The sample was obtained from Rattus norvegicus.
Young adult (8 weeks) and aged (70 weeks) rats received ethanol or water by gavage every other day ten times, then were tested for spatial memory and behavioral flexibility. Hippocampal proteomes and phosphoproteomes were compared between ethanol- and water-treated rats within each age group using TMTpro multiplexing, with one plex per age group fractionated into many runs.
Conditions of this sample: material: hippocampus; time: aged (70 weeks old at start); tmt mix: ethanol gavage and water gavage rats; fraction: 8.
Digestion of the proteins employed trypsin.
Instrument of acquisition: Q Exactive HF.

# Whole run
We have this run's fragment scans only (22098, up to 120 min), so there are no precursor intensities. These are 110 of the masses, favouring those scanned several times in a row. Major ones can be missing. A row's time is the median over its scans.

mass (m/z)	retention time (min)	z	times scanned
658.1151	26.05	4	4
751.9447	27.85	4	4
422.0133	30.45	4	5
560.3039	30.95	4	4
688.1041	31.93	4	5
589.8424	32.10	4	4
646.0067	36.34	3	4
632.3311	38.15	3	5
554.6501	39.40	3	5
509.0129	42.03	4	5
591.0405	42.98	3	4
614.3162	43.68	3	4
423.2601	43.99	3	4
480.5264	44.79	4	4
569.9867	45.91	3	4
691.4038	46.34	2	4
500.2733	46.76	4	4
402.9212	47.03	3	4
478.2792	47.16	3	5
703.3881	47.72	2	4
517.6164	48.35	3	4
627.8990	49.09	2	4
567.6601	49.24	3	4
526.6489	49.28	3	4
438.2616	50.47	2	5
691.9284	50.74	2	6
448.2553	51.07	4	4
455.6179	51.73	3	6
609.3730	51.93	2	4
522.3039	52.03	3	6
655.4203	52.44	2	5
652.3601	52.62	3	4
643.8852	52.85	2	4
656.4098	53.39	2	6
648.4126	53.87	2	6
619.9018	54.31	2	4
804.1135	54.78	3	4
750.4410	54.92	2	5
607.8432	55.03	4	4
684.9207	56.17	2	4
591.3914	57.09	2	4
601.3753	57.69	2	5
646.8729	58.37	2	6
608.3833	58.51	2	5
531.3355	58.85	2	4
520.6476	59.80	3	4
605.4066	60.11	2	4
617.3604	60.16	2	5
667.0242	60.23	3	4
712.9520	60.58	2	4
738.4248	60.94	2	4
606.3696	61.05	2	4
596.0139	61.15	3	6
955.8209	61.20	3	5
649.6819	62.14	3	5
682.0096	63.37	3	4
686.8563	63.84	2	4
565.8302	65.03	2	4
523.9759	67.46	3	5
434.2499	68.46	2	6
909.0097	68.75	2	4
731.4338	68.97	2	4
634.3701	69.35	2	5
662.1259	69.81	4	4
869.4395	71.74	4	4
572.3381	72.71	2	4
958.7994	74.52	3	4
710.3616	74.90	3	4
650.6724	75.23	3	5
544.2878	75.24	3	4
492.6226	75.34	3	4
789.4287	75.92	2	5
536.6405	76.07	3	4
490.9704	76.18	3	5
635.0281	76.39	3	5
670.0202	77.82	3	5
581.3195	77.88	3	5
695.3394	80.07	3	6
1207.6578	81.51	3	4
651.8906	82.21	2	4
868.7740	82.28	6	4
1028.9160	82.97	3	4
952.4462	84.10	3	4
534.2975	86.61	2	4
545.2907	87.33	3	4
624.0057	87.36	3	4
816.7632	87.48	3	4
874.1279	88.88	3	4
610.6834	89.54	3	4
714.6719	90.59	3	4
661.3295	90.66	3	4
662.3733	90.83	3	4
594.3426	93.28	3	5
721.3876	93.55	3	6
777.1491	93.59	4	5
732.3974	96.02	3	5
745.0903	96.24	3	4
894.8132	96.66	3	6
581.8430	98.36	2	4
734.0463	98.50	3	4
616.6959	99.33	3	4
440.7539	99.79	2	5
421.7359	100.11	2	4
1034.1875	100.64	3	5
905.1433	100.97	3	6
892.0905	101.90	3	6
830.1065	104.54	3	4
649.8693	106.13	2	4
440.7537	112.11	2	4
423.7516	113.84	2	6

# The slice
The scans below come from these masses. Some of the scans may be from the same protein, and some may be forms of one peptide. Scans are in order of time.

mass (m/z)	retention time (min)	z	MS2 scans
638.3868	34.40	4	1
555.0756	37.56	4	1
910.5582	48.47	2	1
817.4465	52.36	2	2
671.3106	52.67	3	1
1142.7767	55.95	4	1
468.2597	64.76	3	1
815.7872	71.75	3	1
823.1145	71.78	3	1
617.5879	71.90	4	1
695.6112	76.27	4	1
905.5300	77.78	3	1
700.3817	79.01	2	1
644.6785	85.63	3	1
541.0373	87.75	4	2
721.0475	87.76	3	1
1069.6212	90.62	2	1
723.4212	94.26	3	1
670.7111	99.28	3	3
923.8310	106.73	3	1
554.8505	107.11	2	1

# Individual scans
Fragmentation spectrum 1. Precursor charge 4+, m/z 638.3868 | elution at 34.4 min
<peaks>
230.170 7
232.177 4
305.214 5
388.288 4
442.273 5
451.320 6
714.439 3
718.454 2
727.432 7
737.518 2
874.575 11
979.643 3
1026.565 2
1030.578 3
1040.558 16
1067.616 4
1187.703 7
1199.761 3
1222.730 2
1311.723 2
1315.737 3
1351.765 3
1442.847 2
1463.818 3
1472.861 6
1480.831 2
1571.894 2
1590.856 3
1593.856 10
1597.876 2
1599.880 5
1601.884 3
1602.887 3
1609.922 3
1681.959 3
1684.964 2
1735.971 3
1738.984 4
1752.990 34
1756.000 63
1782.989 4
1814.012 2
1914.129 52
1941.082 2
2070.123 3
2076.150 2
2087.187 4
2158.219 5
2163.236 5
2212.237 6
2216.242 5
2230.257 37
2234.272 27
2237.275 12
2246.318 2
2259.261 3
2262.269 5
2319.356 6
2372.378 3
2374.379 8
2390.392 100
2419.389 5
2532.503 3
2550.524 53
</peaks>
Annotation:
y1 +K(+304.21): 451.320
y6: 1199.761
y8 +NE: 1442.847
y9 +E: 1571.894
y11 +LE: 1814.012
b1 +(+304.21)-K(+304.21): 737.518
b3 +LE: 979.643
b5 +EN: 1222.730
b6 +E: 1351.765
parent: 2550.524
whole tag: 305.214
Rank 1: (+304.21)-K(+304.21)LEENEGASTK(+304.21)K(+304.21) [0.90]

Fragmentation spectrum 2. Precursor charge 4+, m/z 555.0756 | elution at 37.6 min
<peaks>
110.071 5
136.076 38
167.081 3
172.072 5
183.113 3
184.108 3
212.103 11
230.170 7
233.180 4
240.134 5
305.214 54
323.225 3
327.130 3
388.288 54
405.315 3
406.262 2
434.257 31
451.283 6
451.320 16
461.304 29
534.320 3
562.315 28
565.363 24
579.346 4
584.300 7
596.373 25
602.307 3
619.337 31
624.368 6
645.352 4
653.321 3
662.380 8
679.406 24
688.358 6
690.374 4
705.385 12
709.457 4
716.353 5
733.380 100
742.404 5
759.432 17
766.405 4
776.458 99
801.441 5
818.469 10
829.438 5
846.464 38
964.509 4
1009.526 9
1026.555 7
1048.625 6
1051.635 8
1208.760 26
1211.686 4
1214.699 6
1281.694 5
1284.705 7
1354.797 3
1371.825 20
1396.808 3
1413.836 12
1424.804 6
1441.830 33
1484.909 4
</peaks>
Annotation:
y1 +K(+304.21): 451.320
y2 +N: 565.363
y3 +N: 679.406
y4 +P: 776.458
y5 +K(+304.21): 1208.760
y6 +Y: 1371.825
y7 +I: 1484.909
b1 +(+304.21)-E: 434.257
b2 +Q: 562.315
b3 +G: 619.337
b4 +N: 733.380
b5 +I: 846.464
b6 +Y: 1009.526
b7 +K(+304.21): 1441.830
y3-NH3: 662.380
y4-NH3: 759.432
y5-NH3++: 596.373
y6-NH3: 1354.797
b3-NH3: 602.307
b4-NH3: 716.353
b5-NH3: 829.438
b7-NH3: 1424.804
a1: 406.262
a2: 534.320
a4: 705.385
a5: 818.469
a7: 1413.836
GN internal: 172.072
PN-CO internal: 184.108
PN internal: 212.103
IYK(+304.21) internal: 709.457
imm(Y): 136.076
whole tag: 305.214
Rank 1: (+304.21)-EQGNIYK(+304.21)PNNK(+304.21) [0.99]

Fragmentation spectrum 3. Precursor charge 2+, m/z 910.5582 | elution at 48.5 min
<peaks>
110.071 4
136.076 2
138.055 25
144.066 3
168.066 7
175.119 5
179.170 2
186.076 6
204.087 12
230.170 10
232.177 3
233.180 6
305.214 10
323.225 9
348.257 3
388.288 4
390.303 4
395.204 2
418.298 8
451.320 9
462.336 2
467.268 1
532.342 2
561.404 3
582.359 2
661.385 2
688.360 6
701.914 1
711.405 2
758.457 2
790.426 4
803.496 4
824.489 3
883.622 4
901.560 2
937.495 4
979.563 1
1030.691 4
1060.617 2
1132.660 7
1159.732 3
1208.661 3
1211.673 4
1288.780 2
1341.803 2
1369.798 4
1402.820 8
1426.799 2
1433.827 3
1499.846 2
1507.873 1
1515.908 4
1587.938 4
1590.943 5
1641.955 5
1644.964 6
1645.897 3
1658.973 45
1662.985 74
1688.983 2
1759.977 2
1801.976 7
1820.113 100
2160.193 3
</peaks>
Annotation:
y1 +K(+304.21): 451.320
y2 +K(+304.21): 883.622
y3 +F: 1030.691
y4 +E: 1159.732
y5 +E: 1288.780
y6 +N: 1402.820
y6++: 701.914
b1 +(+304.21)-I: 418.298
b2 +N: 532.342
b3 +E: 661.385
b4 +E: 790.426
b5 +F: 937.495
b6 +K(+304.21): 1369.798
a1: 390.303
a6: 1341.803
parent-H2O++: 901.560
parent: 1820.113
whole tag: 305.214
Rank 1: (+304.21)-INEEFK(+304.21)K(+304.21) [0.90]

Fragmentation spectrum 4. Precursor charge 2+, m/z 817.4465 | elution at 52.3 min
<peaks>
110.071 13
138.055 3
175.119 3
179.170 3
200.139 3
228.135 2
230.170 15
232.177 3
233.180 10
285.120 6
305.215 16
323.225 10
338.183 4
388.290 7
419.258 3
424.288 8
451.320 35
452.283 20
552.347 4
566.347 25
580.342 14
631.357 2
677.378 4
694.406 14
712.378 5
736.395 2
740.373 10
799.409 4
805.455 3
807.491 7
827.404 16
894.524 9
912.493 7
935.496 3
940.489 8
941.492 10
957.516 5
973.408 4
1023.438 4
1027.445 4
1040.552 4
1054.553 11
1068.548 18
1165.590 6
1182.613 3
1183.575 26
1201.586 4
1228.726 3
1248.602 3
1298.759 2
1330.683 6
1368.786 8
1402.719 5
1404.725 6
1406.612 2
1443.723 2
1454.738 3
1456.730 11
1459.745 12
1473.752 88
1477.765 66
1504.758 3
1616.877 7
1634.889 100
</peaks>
Annotation:
y1 +K(+304.21): 451.320
y2 +N(+0.98): 566.347
y3 +Q: 694.406
y4 +L: 807.491
y5 +S: 894.524
y6 +C(+57.02): 1054.553
y7 +Q: 1182.613
b1 +(+304.21)-F: 452.283
b2 +Q: 580.342
b3 +C(+57.02): 740.373
b4 +S: 827.404
b5 +L: 940.489
b6 +Q: 1068.548
b7 +N(+0.98): 1183.575
y3-NH3: 677.378
y7-NH3: 1165.590
a1: 424.288
a2: 552.347
a3: 712.378
a4: 799.409
a5: 912.493
a6: 1040.552
whole tag: 305.215
Rank 1: (+304.21)-FQC(+57.02)SLQN(+0.98)K(+304.21) [0.99]

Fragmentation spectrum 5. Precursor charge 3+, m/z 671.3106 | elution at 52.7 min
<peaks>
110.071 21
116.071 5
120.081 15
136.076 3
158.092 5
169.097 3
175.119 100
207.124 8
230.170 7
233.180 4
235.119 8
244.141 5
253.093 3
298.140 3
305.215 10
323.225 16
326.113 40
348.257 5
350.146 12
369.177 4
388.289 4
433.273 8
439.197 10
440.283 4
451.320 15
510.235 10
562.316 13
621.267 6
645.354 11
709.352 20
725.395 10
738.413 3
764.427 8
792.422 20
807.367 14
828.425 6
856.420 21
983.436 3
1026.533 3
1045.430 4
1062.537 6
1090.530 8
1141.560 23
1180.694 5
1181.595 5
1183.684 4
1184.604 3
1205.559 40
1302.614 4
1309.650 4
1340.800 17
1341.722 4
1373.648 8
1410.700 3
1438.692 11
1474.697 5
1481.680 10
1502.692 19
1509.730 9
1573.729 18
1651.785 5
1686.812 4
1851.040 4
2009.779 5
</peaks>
Annotation:
y1 +R: 175.119
y2 +C(+47.98): 326.113
y3 +L: 439.197
y4 +A: 510.235
y7 +PAE: 807.367
b1 +(+304.21)-Q: 433.273
b2 +E: 562.316
b3 +M(+15.99): 709.352
b4 +F: 856.420
b6 +PH: 1090.530
b7 +D: 1205.559
b8 +P: 1302.614
b9 +A: 1373.648
b10 +E: 1502.692
b11 +A: 1573.729
b12 +L: 1686.812
y1-NH3: 158.092
y5-H2O: 621.267
b3-CH4SO: 645.354
b4-CH4SO: 792.422
b6-CH4SO: 1026.533
b7-CH4SO: 1141.560
b9-CH4SO: 1309.650
b10-CH4SO: 1438.692
b11-CH4SO: 1509.730
a4: 828.425
a6: 1062.537
a10: 1474.697
PA internal: 169.097
PH-CO internal: 207.124
PH internal: 235.119
HD internal: 253.093
PAE internal: 298.140
PHD internal: 350.146
PAEA internal: 369.177
imm(H): 110.071
imm(F): 120.081
whole tag: 305.215
Rank 1: (+304.21)-QEM(+15.99)FPHDPAEALC(+47.98)R [0.90]

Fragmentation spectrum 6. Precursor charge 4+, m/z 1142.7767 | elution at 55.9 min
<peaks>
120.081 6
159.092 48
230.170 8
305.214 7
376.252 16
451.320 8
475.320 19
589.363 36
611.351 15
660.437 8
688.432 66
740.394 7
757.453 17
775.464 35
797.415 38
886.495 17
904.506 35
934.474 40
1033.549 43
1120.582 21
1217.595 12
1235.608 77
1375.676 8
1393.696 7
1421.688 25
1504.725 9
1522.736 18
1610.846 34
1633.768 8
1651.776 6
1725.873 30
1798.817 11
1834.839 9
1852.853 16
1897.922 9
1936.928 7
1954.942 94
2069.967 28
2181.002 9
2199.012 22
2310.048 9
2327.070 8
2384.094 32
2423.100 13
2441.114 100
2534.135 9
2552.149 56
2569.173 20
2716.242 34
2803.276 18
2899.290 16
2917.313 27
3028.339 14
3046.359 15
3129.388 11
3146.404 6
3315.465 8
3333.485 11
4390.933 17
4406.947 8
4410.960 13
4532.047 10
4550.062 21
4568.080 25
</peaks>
Annotation:
y1 +K(+304.21): 451.320
y2 +C(+57.02): 611.351
y3 +E: 740.394
y4 +G: 797.415
y5 +H: 934.474
y8 +K(+304.21)EN(+0.98): 1610.846
y9 +D: 1725.873
y11 +GD: 1897.922
y12 +G: 1954.942
y13 +D: 2069.967
y14 +E: 2199.012
y15 +Q: 2327.070
y16 +G: 2384.094
y17 +G: 2441.114
y18 +Q: 2569.173
y19 +F: 2716.242
y20 +S: 2803.276
y21 +N: 2917.313
y22 +E: 3046.359
y24 +WT: 3333.485
b1 +(+304.21)-A: 376.252
b2 +V: 475.320
b3 +N: 589.363
b4 +V: 688.432
b5 +S: 775.464
b6 +E: 904.506
b7 +E: 1033.549
b8 +S: 1120.582
b9 +D: 1235.608
b10 +W: 1421.688
b11 +T: 1522.736
b12 +E: 1651.776
b14 +NS: 1852.853
y12-H2O: 1936.928
y14-H2O: 2181.002
y15-NH3: 2310.048
y17-H2O: 2423.100
y18-NH3: 2552.149
y21-H2O: 2899.290
y22-H2O: 3028.339
y23-H2O: 3129.388
y24-H2O: 3315.465
b5-H2O: 757.453
b6-H2O: 886.495
b9-H2O: 1217.595
b11-H2O: 1504.725
b12-H2O: 1633.768
b14-H2O: 1834.839
a4: 660.437
a10: 1393.696
parent: 4568.080
imm(F): 120.081
imm(W): 159.092
whole tag: 305.214
Rank 1: (+304.21)-AVNVSEESDWTENSFQGGQEDGGDDK(+304.21)EN(+0.98)HGEC(+57.02)K(+304.21) [0.98]

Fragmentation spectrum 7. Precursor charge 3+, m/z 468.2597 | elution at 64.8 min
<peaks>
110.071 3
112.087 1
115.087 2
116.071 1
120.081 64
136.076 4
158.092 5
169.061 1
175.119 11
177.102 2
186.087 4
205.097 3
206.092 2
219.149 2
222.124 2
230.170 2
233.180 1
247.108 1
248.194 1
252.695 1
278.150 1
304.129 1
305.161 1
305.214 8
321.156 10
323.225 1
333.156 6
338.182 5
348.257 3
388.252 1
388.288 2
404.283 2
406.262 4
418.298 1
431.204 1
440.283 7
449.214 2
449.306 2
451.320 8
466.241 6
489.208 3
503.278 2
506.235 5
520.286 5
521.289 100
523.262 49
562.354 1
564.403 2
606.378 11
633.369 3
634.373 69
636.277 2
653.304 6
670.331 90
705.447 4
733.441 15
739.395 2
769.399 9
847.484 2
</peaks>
Annotation:
y1 +R: 175.119
y2 +Y: 338.182
y3 +Q: 466.241
y4 +G: 523.262
y5 +F: 670.331
y6 +V: 769.399
b1 +(+304.21)-T: 406.262
b2 +D: 521.289
b3 +L: 634.373
b4 +V: 733.441
y1-NH3: 158.092
y2-NH3: 321.156
y3-NH3: 449.214
y4-NH3: 506.235
y5-NH3: 653.304
b2-H2O: 503.278
a3: 606.378
a4: 705.447
FG-CO internal: 177.102
GQ internal: 186.087
FG internal: 205.097
FGQ internal: 333.156
imm(R-NH3): 112.087
imm(F): 120.081
imm(Y): 136.076
whole tag: 305.214
Rank 1: (+304.21)-TDLVFGQYR [0.99]

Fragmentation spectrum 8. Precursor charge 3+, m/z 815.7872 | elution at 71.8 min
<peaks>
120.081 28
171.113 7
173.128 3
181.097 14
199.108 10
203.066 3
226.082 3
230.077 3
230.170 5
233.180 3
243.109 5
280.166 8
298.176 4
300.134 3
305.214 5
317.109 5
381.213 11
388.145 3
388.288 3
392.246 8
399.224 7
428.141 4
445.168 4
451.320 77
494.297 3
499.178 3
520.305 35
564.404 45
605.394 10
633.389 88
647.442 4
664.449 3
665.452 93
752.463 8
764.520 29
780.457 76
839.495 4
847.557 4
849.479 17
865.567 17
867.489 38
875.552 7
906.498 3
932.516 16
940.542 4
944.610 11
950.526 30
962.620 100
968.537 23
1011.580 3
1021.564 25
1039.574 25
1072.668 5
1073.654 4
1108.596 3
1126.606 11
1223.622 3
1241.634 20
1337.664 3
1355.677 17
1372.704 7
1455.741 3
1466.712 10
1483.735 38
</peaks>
Annotation:
y1 +K(+304.21): 451.320
y2 +I: 564.404
y3 +T: 665.452
y4 +V: 764.520
y5 +T: 865.567
y6 +P: 962.620
b1 +(+304.21)-S: 392.246
b2 +Q: 520.305
b3 +I: 633.389
b4 +F: 780.457
b5 +S: 867.489
b6 +T: 968.537
b7 +A: 1039.574
b8 +S: 1126.606
b9 +D: 1241.634
b10 +N: 1355.677
b11 +Q: 1483.735
y3-H2O: 647.442
y5-H2O: 847.557
y6-H2O: 944.610
y7-H2O: 1072.668
y7-NH3: 1073.654
b5-H2O: 849.479
b6-H2O: 950.526
b7-H2O: 1021.564
b8-H2O: 1108.596
b9-H2O: 1223.622
b10-H2O: 1337.664
b11-NH3: 1466.712
a3: 605.394
a4: 752.463
a5: 839.495
a6: 940.542
a7: 1011.580
a11: 1455.741
PT-CO internal: 171.113
PT-H2O internal: 181.097
PT internal: 199.108
SD internal: 203.066
DN internal: 230.077
NQ internal: 243.109
PTV-H2O internal: 280.166
PTV internal: 298.176
SDN internal: 317.109
ASDN internal: 388.145
PTVT internal: 399.224
SDNQ internal: 445.168
imm(F): 120.081
whole tag: 305.214
Rank 1: (+304.21)-SQIFSTASDNQPTVTIK(+304.21) [0.99]

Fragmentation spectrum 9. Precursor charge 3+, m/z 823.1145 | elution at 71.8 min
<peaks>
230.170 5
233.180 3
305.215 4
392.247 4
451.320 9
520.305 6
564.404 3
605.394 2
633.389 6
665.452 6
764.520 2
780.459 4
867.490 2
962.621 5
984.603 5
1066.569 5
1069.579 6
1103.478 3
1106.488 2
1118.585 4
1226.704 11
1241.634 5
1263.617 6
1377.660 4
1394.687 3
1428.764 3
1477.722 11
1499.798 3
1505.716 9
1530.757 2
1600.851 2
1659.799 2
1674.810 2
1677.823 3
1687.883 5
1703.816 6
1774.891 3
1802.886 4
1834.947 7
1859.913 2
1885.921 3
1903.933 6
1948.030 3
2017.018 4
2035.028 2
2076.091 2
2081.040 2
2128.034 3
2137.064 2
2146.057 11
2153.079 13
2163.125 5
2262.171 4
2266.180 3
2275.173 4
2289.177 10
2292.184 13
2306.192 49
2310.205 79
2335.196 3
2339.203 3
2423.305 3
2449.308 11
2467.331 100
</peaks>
Compared with scan 8, this peptide measures about 21.98 Da heavier. The peaks in common include that scan's b3, b4, b5, y1, y2, y3, y4 and y6. Shifted by that mass: scan 8's b9 to 1263.617, b10 to 1377.660, b11 to 1505.716.
Annotation:
y1 +K(+304.21): 451.320
y2 +I: 564.404
y3 +T: 665.452
y4 +V: 764.520
y6 +PT: 962.621
y10: 1428.764
y11 +A: 1499.798
y12 +T: 1600.851
y13 +S: 1687.883
y14 +F: 1834.947
y15 +I: 1948.030
y16 +Q: 2076.091
b1 +(+304.21)-S: 392.247
b2 +Q: 520.305
b3 +I: 633.389
b4 +F: 780.459
b5 +S: 867.490
b9: 1263.617
b10 +N: 1377.660
b11 +Q: 1505.716
b13 +PT: 1703.816
b14 +V: 1802.886
b15 +T: 1903.933
b16 +I: 2017.018
b15-H2O: 1885.921
a3: 605.394
a11: 1477.722
a14: 1774.891
parent: 2467.331
whole tag: 305.215
Rank 1: (+304.21)-SQIFSTASDNQPTVTIK(+304.21) and a sodium ion in place of a proton (+21.982 Da), position not fixed by the fragments [0.90]

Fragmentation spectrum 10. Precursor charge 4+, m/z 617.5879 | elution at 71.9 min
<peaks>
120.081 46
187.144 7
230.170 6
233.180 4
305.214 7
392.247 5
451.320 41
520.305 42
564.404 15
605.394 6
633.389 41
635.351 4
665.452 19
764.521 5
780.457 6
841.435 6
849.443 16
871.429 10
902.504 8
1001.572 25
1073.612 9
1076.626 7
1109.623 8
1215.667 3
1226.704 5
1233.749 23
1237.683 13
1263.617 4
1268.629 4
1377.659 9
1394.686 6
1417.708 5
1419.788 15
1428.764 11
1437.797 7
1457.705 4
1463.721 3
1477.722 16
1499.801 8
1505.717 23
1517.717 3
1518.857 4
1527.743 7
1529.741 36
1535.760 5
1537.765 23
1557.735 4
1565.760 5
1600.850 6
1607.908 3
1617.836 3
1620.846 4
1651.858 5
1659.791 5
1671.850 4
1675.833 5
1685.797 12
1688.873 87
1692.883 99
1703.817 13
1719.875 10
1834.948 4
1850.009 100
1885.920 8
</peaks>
The same neutral mass as scan 9, in a different charge state and at about the same time. Shared peaks include that scan's y1, y2, y3, y4, y10, y11, y12 and y14.
Annotation:
y1 +K(+304.21): 451.320
y2 +I: 564.404
y3 +T: 665.452
y4 +V: 764.521
y10: 1428.764
y11 +A: 1499.801
y12 +T: 1600.850
y14 +FS: 1834.948
b1 +(+304.21)-S: 392.247
b2 +Q: 520.305
b3 +I: 633.389
b4 +F: 780.457
b9: 1263.617
b10 +N: 1377.659
b11 +Q: 1505.717
b13 +PT: 1703.817
b13-H2O: 1685.797
b15-H2O: 1885.920
a3: 605.394
a11: 1477.722
a13: 1675.833
imm(F): 120.081
whole tag: 305.214
Rank 1: (+304.21)-SQIFSTASDNQPTVTIK(+304.21) with a sodium ion in place of a proton (+21.982 Da); the site is not settled [0.90]

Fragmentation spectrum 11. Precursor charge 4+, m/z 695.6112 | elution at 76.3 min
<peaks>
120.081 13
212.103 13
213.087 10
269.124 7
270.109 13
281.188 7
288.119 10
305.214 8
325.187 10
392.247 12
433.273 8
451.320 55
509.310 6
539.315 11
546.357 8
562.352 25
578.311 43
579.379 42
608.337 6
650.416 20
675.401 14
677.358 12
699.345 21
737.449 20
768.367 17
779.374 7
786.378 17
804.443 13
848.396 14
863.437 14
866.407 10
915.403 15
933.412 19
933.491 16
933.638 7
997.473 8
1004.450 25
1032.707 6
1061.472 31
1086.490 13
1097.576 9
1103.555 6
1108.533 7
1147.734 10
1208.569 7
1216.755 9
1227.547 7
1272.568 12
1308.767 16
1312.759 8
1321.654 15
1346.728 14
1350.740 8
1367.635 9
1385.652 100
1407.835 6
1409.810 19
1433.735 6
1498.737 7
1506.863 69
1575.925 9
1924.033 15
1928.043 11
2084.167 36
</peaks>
Annotation:
y1 +K(+304.21): 451.320
y2 +Q: 579.379
y3 +A: 650.416
y4 +S: 737.449
y8: 1097.576
b1 +(+304.21)-S: 392.247
b2 +F: 539.315
b3 +C(+57.02): 699.345
b4 +S: 786.378
b5 +M(+15.99): 933.412
b6 +A: 1004.450
b7 +G: 1061.472
b9 +PN: 1272.568
b10 +L: 1385.652
b11 +I: 1498.737
y2-NH3: 562.352
b4-H2O: 768.367
b5-H2O: 915.403
b7-CH4SO: 997.473
b9-CH4SO: 1208.569
b10-CH4SO: 1321.654
b10-H2O: 1367.635
PN internal: 212.103
GPN internal: 269.124
ESA-H2O internal: 270.109
ESA internal: 288.119
PNL internal: 325.187
PNLIA internal: 509.310
imm(F): 120.081
whole tag: 305.214
Rank 1: (+304.21)-SFC(+57.02)SM(+15.99)AGPNLIAIGSSESAQK(+304.21) [0.99]

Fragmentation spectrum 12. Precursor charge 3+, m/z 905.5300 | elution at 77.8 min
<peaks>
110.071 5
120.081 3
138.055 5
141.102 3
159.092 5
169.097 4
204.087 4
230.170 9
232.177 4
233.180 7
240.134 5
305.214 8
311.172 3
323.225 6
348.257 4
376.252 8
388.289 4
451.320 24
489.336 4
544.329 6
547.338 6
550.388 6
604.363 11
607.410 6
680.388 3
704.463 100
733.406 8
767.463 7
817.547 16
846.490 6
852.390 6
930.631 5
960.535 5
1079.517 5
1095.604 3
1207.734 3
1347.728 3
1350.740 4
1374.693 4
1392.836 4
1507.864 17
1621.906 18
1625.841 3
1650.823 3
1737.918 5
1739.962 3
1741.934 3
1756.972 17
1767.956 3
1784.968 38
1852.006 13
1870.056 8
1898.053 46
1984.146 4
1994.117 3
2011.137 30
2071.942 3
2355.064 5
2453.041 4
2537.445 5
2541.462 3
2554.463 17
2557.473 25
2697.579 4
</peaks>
Annotation:
y1 +K(+304.21): 451.320
y2 +V: 550.388
y3 +G: 607.410
y4 +P: 704.463
y5 +L: 817.547
y6 +L: 930.631
y8 +NY: 1207.734
b1 +(+304.21)-A: 376.252
b2 +I: 489.336
b3 +D: 604.363
b4 +E: 733.406
b5 +I: 846.490
b6 +N: 960.535
b7 +K(+304.21): 1392.836
b8 +D: 1507.864
b9 +N: 1621.906
b10 +Y: 1784.968
b11 +L: 1898.053
b12 +L: 2011.137
b10-NH3: 1767.956
b12-NH3: 1994.117
a1: 348.257
a10: 1756.972
a11: 1870.056
whole tag: 305.214
Rank 1: (+304.21)-AIDEINK(+304.21)DNYLLPGVK(+304.21) [0.90]

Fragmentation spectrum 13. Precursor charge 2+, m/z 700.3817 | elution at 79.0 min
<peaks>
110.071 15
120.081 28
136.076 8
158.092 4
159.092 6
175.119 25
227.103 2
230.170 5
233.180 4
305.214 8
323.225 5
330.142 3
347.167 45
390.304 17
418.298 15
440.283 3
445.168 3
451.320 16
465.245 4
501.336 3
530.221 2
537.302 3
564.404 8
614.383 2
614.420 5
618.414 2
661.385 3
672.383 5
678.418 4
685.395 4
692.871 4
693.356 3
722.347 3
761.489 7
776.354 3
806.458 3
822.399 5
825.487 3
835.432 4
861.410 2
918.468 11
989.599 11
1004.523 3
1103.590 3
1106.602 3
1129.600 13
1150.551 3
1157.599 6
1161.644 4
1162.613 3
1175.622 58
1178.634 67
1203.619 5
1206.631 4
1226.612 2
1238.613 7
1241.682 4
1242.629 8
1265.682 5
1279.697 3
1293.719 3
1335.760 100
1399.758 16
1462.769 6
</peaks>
Annotation:
y1 +R: 175.119
y3 +GD: 347.167
y6 +FID: 722.347
y7 +L: 835.432
b1 +(+304.21)-I: 418.298
b3 +M(+15.99)L: 678.418
b4 +F: 825.487
y1-NH3: 158.092
y3-NH3: 330.142
y4-NH3: 445.168
y8-CH4SO: 918.468
b2-CH4SO: 501.336
b3-CH4SO: 614.420
b4-CH4SO: 761.489
b6-CH4SO: 989.599
b8-CH4SO: 1161.644
a1: 390.304
parent: 1399.758
imm(F): 120.081
whole tag: 305.214
Rank 1: (+304.21)-IM(+15.99)LFIDGDR [0.99]

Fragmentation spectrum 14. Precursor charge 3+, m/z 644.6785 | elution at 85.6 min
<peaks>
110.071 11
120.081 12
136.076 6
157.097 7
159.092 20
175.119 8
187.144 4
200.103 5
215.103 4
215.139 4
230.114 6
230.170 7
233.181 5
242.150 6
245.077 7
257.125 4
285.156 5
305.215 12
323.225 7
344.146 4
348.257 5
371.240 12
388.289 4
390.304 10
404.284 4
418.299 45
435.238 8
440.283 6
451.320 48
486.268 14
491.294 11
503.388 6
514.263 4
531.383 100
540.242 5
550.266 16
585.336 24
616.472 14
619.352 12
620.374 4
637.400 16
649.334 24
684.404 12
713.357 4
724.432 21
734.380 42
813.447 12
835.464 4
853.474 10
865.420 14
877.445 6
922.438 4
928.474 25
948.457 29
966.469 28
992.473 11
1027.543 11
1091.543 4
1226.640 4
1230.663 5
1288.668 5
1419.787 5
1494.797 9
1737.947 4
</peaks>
Annotation:
y1 +K(+304.21): 451.320
y2 +W: 637.400
y3 +S: 724.432
y4 +E: 853.474
b1 +(+304.21)-W: 491.294
b2 +Q: 619.352
b3 +D: 734.380
b4 +M: 865.420
b5 +T: 966.469
y2-NH3: 620.374
y4-H2O: 835.464
b5-H2O: 948.457
imm(W): 159.092
whole tag: 305.215
Rank 1: (+304.21)-WQDMTLESWK(+304.21) [0.99]

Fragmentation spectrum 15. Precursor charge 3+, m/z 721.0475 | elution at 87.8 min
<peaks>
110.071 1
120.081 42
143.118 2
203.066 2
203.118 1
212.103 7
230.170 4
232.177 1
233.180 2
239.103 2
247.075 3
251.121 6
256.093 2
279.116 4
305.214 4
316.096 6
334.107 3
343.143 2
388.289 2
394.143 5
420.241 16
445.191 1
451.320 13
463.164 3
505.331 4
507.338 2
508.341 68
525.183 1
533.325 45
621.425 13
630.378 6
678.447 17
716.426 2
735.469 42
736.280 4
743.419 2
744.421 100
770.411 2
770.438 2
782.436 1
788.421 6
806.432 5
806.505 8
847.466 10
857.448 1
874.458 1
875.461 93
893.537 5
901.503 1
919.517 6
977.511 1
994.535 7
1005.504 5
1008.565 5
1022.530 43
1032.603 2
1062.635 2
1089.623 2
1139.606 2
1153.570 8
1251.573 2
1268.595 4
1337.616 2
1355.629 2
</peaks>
Annotation:
y1 +K(+304.21): 451.320
y2 +G: 508.341
y3 +L: 621.425
y4 +G: 678.447
y5 +G: 735.469
y6 +A: 806.505
y7 +S: 893.537
y8 +D: 1008.565
y9 +M: 1139.606
b1 +(+304.21)-D: 420.241
b2 +I: 533.325
b3 +P: 630.378
b4 +N: 744.421
b5 +M: 875.461
b6 +F: 1022.530
b7 +M: 1153.570
b8 +D: 1268.595
b9 +S: 1355.629
b5-H2O: 857.448
b6-NH3: 1005.504
b8-NH3: 1251.573
b9-H2O: 1337.616
a2: 505.331
a4: 716.426
a5: 847.466
a6: 994.535
DS internal: 203.066
PN internal: 212.103
MD internal: 247.075
MF-CO internal: 251.121
MF internal: 279.116
MDS-H2O internal: 316.096
MDS internal: 334.107
PNM internal: 343.143
FMD internal: 394.143
MFMD internal: 525.183
PNMFMD internal: 736.280
imm(F): 120.081
whole tag: 305.214
Rank 1: (+304.21)-DIPNMFMDSAGGLGK(+304.21) [0.99]

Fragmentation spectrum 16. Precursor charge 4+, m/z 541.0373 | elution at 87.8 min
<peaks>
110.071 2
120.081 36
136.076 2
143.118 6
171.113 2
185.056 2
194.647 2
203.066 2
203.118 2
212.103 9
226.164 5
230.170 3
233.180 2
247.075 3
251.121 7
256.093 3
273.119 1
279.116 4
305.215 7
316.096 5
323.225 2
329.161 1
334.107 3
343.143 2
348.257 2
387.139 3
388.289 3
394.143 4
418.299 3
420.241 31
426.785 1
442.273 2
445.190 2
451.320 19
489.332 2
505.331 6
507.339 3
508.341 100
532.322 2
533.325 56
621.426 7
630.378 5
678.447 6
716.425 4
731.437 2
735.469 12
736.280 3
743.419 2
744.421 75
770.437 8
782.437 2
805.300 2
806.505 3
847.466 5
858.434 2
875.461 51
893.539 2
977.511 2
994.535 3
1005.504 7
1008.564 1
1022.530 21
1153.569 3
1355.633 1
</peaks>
The same neutral mass as scan 15, at another charge and at about the same time. Recurring here: scan 15's y1, y2, y3, y4, y5, y6, y7 and y8.
Annotation:
y1 +K(+304.21): 451.320
y1++: 226.164
y2 +G: 508.341
y3 +L: 621.426
y4 +G: 678.447
y5 +G: 735.469
y6 +A: 806.505
y7 +S: 893.539
y8 +D: 1008.564
b1 +(+304.21)-D: 420.241
b2 +I: 533.325
b3 +P: 630.378
b4 +N: 744.421
b5 +M: 875.461
b6 +F: 1022.530
b7 +M: 1153.569
b9 +DS: 1355.633
b5-NH3: 858.434
b6-NH3: 1005.504
a2: 505.331
a4: 716.425
a5: 847.466
a6: 994.535
GL-CO internal: 143.118
GL internal: 171.113
DS-H2O internal: 185.056
DS internal: 203.066
PN internal: 212.103
MD internal: 247.075
MF-CO internal: 251.121
SAGG internal: 273.119
MF internal: 279.116
MDS-H2O internal: 316.096
MDS internal: 334.107
PNM internal: 343.143
FMD internal: 394.143
PNMFMD internal: 736.280
imm(F): 120.081
whole tag: 305.215
Rank 1: (+304.21)-DIPNMFMDSAGGLGK(+304.21) [0.99]

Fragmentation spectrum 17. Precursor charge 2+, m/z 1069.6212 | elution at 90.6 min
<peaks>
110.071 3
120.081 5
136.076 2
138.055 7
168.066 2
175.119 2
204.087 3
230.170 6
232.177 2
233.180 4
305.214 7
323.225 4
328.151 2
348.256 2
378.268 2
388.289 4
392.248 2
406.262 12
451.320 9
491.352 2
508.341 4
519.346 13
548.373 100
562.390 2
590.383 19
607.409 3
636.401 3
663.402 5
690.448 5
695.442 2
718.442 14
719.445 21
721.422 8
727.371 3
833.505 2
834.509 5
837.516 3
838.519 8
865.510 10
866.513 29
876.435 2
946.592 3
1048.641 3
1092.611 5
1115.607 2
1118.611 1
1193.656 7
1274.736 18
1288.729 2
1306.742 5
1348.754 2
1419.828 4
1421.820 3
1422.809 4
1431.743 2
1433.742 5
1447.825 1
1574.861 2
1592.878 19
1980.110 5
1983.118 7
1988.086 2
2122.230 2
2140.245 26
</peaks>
Annotation:
y1 +K(+304.21): 451.320
y2 +P: 548.373
y3 +D: 663.402
y5 +LG: 833.505
y6 +L: 946.592
b1 +(+304.21)-T: 406.262
b2 +L: 519.346
b3 +A: 590.383
b4 +Q: 718.442
b5 +F: 865.510
a1: 378.268
a2: 491.352
a3: 562.390
a4: 690.448
a5: 837.516
PET internal: 328.151
imm(F): 120.081
whole tag: 305.214
Rank 1: (+304.21)-TLAQFPETLLGDPK(+304.21) [0.99]

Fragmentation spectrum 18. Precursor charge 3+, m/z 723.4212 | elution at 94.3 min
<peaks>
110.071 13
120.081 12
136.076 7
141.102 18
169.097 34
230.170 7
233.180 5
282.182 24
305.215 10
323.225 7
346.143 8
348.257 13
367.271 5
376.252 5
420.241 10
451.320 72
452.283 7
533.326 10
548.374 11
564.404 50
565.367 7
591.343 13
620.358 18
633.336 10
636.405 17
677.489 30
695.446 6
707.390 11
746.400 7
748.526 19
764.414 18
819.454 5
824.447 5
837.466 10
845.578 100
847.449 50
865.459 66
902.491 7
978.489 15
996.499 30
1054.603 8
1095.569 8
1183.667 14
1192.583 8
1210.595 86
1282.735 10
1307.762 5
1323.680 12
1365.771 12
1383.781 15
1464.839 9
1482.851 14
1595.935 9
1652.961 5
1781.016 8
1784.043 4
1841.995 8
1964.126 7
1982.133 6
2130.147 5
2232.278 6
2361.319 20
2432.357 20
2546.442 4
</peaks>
Annotation:
y1 +K(+304.21): 451.320
y2 +I: 564.404
y3 +L: 677.489
y4 +A: 748.526
y5 +P: 845.578
b1 +(+304.21)-D: 420.241
b2 +L: 533.326
b3 +S: 620.358
b4 +S: 707.390
b5 +G: 764.414
b6 +T: 865.459
b7 +M: 996.499
b8 +V: 1095.569
b9 +D: 1210.595
b10 +I: 1323.680
b5-H2O: 746.400
b6-H2O: 847.449
b7-H2O: 978.489
b9-H2O: 1192.583
a6: 837.466
PA-CO internal: 141.102
PA internal: 169.097
IPA internal: 282.182
MVD internal: 346.143
whole tag: 305.215
Rank 1: (+304.21)-DLSSGTMVDIPALIK(+304.21) [0.99]

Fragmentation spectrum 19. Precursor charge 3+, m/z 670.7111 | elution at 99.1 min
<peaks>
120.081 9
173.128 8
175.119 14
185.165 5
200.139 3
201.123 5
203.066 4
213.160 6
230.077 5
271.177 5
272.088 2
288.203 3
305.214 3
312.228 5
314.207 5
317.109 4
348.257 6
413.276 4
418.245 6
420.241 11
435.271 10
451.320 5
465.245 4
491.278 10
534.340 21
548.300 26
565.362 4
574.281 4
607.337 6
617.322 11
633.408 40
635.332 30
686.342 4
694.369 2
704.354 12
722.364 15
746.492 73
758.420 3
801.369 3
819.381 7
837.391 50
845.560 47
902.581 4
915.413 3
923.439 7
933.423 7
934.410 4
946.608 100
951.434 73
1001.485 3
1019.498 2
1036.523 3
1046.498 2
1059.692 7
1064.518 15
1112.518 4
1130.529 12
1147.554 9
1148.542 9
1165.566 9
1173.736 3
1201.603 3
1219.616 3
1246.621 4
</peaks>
Annotation:
y1 +R: 175.119
y2 +L: 288.203
y3 +F: 435.271
y4 +V: 534.340
y5 +V: 633.408
y6 +I: 746.492
y7 +V: 845.560
y8 +T: 946.608
y9 +I: 1059.692
y10 +N: 1173.736
b1 +(+304.21)-D: 420.241
b2 +A: 491.278
b3 +G: 548.300
b4 +S: 635.332
b5 +S: 722.364
b6 +D: 837.391
b7 +N: 951.434
b8 +I: 1064.518
b9 +T: 1165.566
y2-NH3: 271.177
y3-NH3: 418.245
b4-H2O: 617.322
b5-H2O: 704.354
b6-H2O: 819.381
b7-H2O: 933.423
b7-NH3: 934.410
b8-H2O: 1046.498
b9-H2O: 1147.554
b9-NH3: 1148.542
b10-H2O: 1246.621
a4: 607.337
a5: 694.369
a7: 923.439
a8: 1036.523
TV-CO internal: 173.128
VI-CO internal: 185.165
TV internal: 201.123
SD internal: 203.066
VI internal: 213.160
DN internal: 230.077
VIV internal: 312.228
ITV internal: 314.207
SDN internal: 317.109
TVIV internal: 413.276
imm(F): 120.081
whole tag: 305.214
Rank 1: (+304.21)-DAGSSDNITVIVVFLR [0.99]

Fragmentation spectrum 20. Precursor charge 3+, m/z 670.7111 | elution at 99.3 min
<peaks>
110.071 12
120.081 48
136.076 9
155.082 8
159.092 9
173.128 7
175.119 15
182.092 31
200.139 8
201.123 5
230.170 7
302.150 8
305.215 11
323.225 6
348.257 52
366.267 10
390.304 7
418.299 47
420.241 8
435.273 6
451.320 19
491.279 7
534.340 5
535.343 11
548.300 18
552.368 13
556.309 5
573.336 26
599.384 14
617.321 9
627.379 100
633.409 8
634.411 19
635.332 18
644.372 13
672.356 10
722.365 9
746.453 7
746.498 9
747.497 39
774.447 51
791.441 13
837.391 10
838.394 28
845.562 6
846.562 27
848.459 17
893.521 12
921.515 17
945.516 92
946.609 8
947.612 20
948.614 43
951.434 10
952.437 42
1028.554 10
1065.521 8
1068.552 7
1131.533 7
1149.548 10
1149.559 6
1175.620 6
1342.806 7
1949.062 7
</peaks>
The same precursor as scan 19 and at about the same time. Shared peaks include scan 19's b7, y1, y3, y4, y5, y6, y7 and y8.
Annotation:
y1 +R: 175.119
y3 +FL: 435.273
y4 +V: 534.340
y5 +V: 633.409
y6 +I: 746.498
y7 +V: 845.562
y8 +T: 946.609
b1 +(+304.21)-D: 420.241
b2 +A: 491.279
b3 +G: 548.300
b4 +S: 635.332
b5 +S: 722.365
b6 +D: 837.391
b7 +N: 951.434
b4-H2O: 617.321
imm(F): 120.081
whole tag: 305.215
Rank 1: (+304.21)-DAGSSDNITVIVVFLR [0.99]

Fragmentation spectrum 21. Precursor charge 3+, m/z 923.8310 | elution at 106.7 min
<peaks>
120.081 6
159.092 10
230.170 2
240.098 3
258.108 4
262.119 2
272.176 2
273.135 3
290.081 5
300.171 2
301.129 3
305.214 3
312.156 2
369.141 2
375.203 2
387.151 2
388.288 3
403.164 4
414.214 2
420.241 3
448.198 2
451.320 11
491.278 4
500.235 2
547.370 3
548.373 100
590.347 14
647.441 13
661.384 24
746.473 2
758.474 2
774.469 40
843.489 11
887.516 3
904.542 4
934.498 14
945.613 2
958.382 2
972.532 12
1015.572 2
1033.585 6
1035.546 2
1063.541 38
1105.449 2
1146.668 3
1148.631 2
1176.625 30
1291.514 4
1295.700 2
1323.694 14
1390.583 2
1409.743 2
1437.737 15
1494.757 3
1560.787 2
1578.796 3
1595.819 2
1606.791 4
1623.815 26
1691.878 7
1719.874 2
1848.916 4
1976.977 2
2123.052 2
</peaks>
Annotation:
y1 +K(+304.21): 451.320
y2 +P: 548.373
y3 +V: 647.441
y5 +QE: 904.542
y6 +E: 1033.585
y7 +L: 1146.668
b1 +(+304.21)-D: 420.241
b2 +A: 491.278
b3 +V: 590.347
b4 +A: 661.384
b5 +L: 774.469
b6 +C(+57.02): 934.498
b7 +E: 1063.541
b8 +L: 1176.625
b9 +F: 1323.694
b10 +N: 1437.737
b11 +W: 1623.815
b15: 2123.052
y4-H2O: 758.474
y5-NH3: 887.516
y6-H2O: 1015.572
b11-NH3: 1606.791
b12-NH3: 1719.874
b13-NH3: 1848.916
b14-NH3: 1976.977
a5: 746.473
a7: 1035.546
a8: 1148.631
a9: 1295.700
a10: 1409.743
a11: 1595.819
EQ-H2O internal: 240.098
EQ internal: 258.108
FN internal: 262.119
WL-CO internal: 272.176
NW-CO internal: 273.135
C(+57.02)E internal: 290.081
WL internal: 300.171
NW internal: 301.129
EQE-H2O internal: 369.141
LFN internal: 375.203
EQE internal: 387.151
LC(+57.02)E internal: 403.164
NWL internal: 414.214
FNW internal: 448.198
LEQE internal: 500.235
imm(F): 120.081
imm(W): 159.092
whole tag: 305.214
Rank 1: (+304.21)-DAVALC(+57.02)ELFNWLEQEVPK(+304.21) [0.99]

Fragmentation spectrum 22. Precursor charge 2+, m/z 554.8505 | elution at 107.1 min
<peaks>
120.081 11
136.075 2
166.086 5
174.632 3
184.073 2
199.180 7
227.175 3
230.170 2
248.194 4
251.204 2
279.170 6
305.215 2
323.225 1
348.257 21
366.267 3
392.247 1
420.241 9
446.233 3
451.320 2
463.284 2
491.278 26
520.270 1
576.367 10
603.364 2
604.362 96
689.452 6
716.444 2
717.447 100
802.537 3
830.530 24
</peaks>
Annotation:
y1 +F: 166.086
y2 +I: 279.170
b3 +(+304.21)-ELG: 604.362
b4 +L: 717.447
b5 +L: 830.530
a3: 576.367
a4: 689.452
a5: 802.537
LL-CO internal: 199.180
LL internal: 227.175
imm(F): 120.081
whole tag: 305.215
Rank 1: (+304.21)-ELGLLIF [0.85]; alternatively none of these [0.15]

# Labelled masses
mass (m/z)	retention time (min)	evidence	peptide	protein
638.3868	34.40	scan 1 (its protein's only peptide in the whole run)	(+304.21)-K(+304.21)LEENEGASTK(+304.21)K(+304.21)	Uba2 (rests on one peptide)
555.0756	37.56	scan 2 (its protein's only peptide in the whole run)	(+304.21)-EQGNIYK(+304.21)PNNK(+304.21)	Cav1 (rests on one peptide)
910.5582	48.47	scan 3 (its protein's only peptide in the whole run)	(+304.21)-INEEFK(+304.21)K(+304.21)	Lyrm7 (rests on one peptide)
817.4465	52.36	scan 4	(+304.21)-FQC(+57.02)SLQN(+0.98)K(+304.21)	Grm3
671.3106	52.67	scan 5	(+304.21)-QEM(+15.99)FPHDPAEALC(+47.98)R	Ppm1e
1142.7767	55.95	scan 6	(+304.21)-AVNVSEESDWTENSFQGGQEDGGDDK(+304.21)EN(+0.98)HGEC(+57.02)K(+304.21)	Ppm1e
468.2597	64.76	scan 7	(+304.21)-TDLVFGQYR	Bckdha
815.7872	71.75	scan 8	(+304.21)-SQIFSTASDNQPTVTIK(+304.21)	Hspa5
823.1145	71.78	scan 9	(+304.21)-SQIFSTASDNQPTVTIK(+304.21) with a sodium ion in place of a proton (+21.982 Da); the site is not settled	Hspa5
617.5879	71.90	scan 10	(+304.21)-SQIFSTASDNQPTVTIK(+304.21), carrying a sodium ion in place of a proton (+21.982 Da) at an undetermined site	Hspa5
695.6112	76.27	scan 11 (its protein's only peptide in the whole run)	(+304.21)-SFC(+57.02)SM(+15.99)AGPNLIAIGSSESAQK(+304.21)	Ddah1 (rests on one peptide)
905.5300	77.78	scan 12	(+304.21)-AIDEINK(+304.21)DNYLLPGVK(+304.21)	Grm3
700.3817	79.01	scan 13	(+304.21)-IM(+15.99)LFIDGDR	Xpnpep1
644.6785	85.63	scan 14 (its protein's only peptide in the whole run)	(+304.21)-WQDMTLESWK(+304.21)	Jcad (rests on one peptide)
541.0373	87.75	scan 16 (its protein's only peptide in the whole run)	(+304.21)-DIPNMFMDSAGGLGK(+304.21)	Erlin2 (rests on one peptide)
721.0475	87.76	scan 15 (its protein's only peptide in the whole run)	(+304.21)-DIPNMFMDSAGGLGK(+304.21)	Erlin2 (rests on one peptide)
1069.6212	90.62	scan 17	(+304.21)-TLAQFPETLLGDPK(+304.21)	Kcna2
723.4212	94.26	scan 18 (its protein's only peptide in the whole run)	(+304.21)-DLSSGTMVDIPALIK(+304.21)	Dapk1 (rests on one peptide)
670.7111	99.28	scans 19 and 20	(+304.21)-DAGSSDNITVIVVFLR	Ppm1e
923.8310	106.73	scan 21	(+304.21)-DAVALC(+57.02)ELFNWLEQEVPK(+304.21)	Xpnpep1
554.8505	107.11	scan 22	(+304.21)-ELGLLIF	Kcna2 (or a close relative)

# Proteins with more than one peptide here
- Scans 4 and 12: 2 peptides of Metabotropic glutamate receptor 3 (Grm3, P31422). These scans cover residues 75-90 and 359-366 of its 879 residues.
- Scans 5, 6, 19 and 20: 3 peptides of Protein phosphatase 1E (Ppm1e, Q80Z30). These scans cover residues 292-305, 471-486 and 491-523 of its 750 residues.
- Scans 13 and 21: 2 peptides of Xaa-Pro aminopeptidase 1 (Xpnpep1, O54975). These scans cover residues 233-241 and 337-354 of its 623 residues.
- Scans 17 and 22: 2 peptides of Potassium voltage-gated channel subfamily A member 2 (Kcna2, P63142). These scans cover residues 50-63 and 327-333 of its 499 residues. 1 of the peptides could also come from a close relative.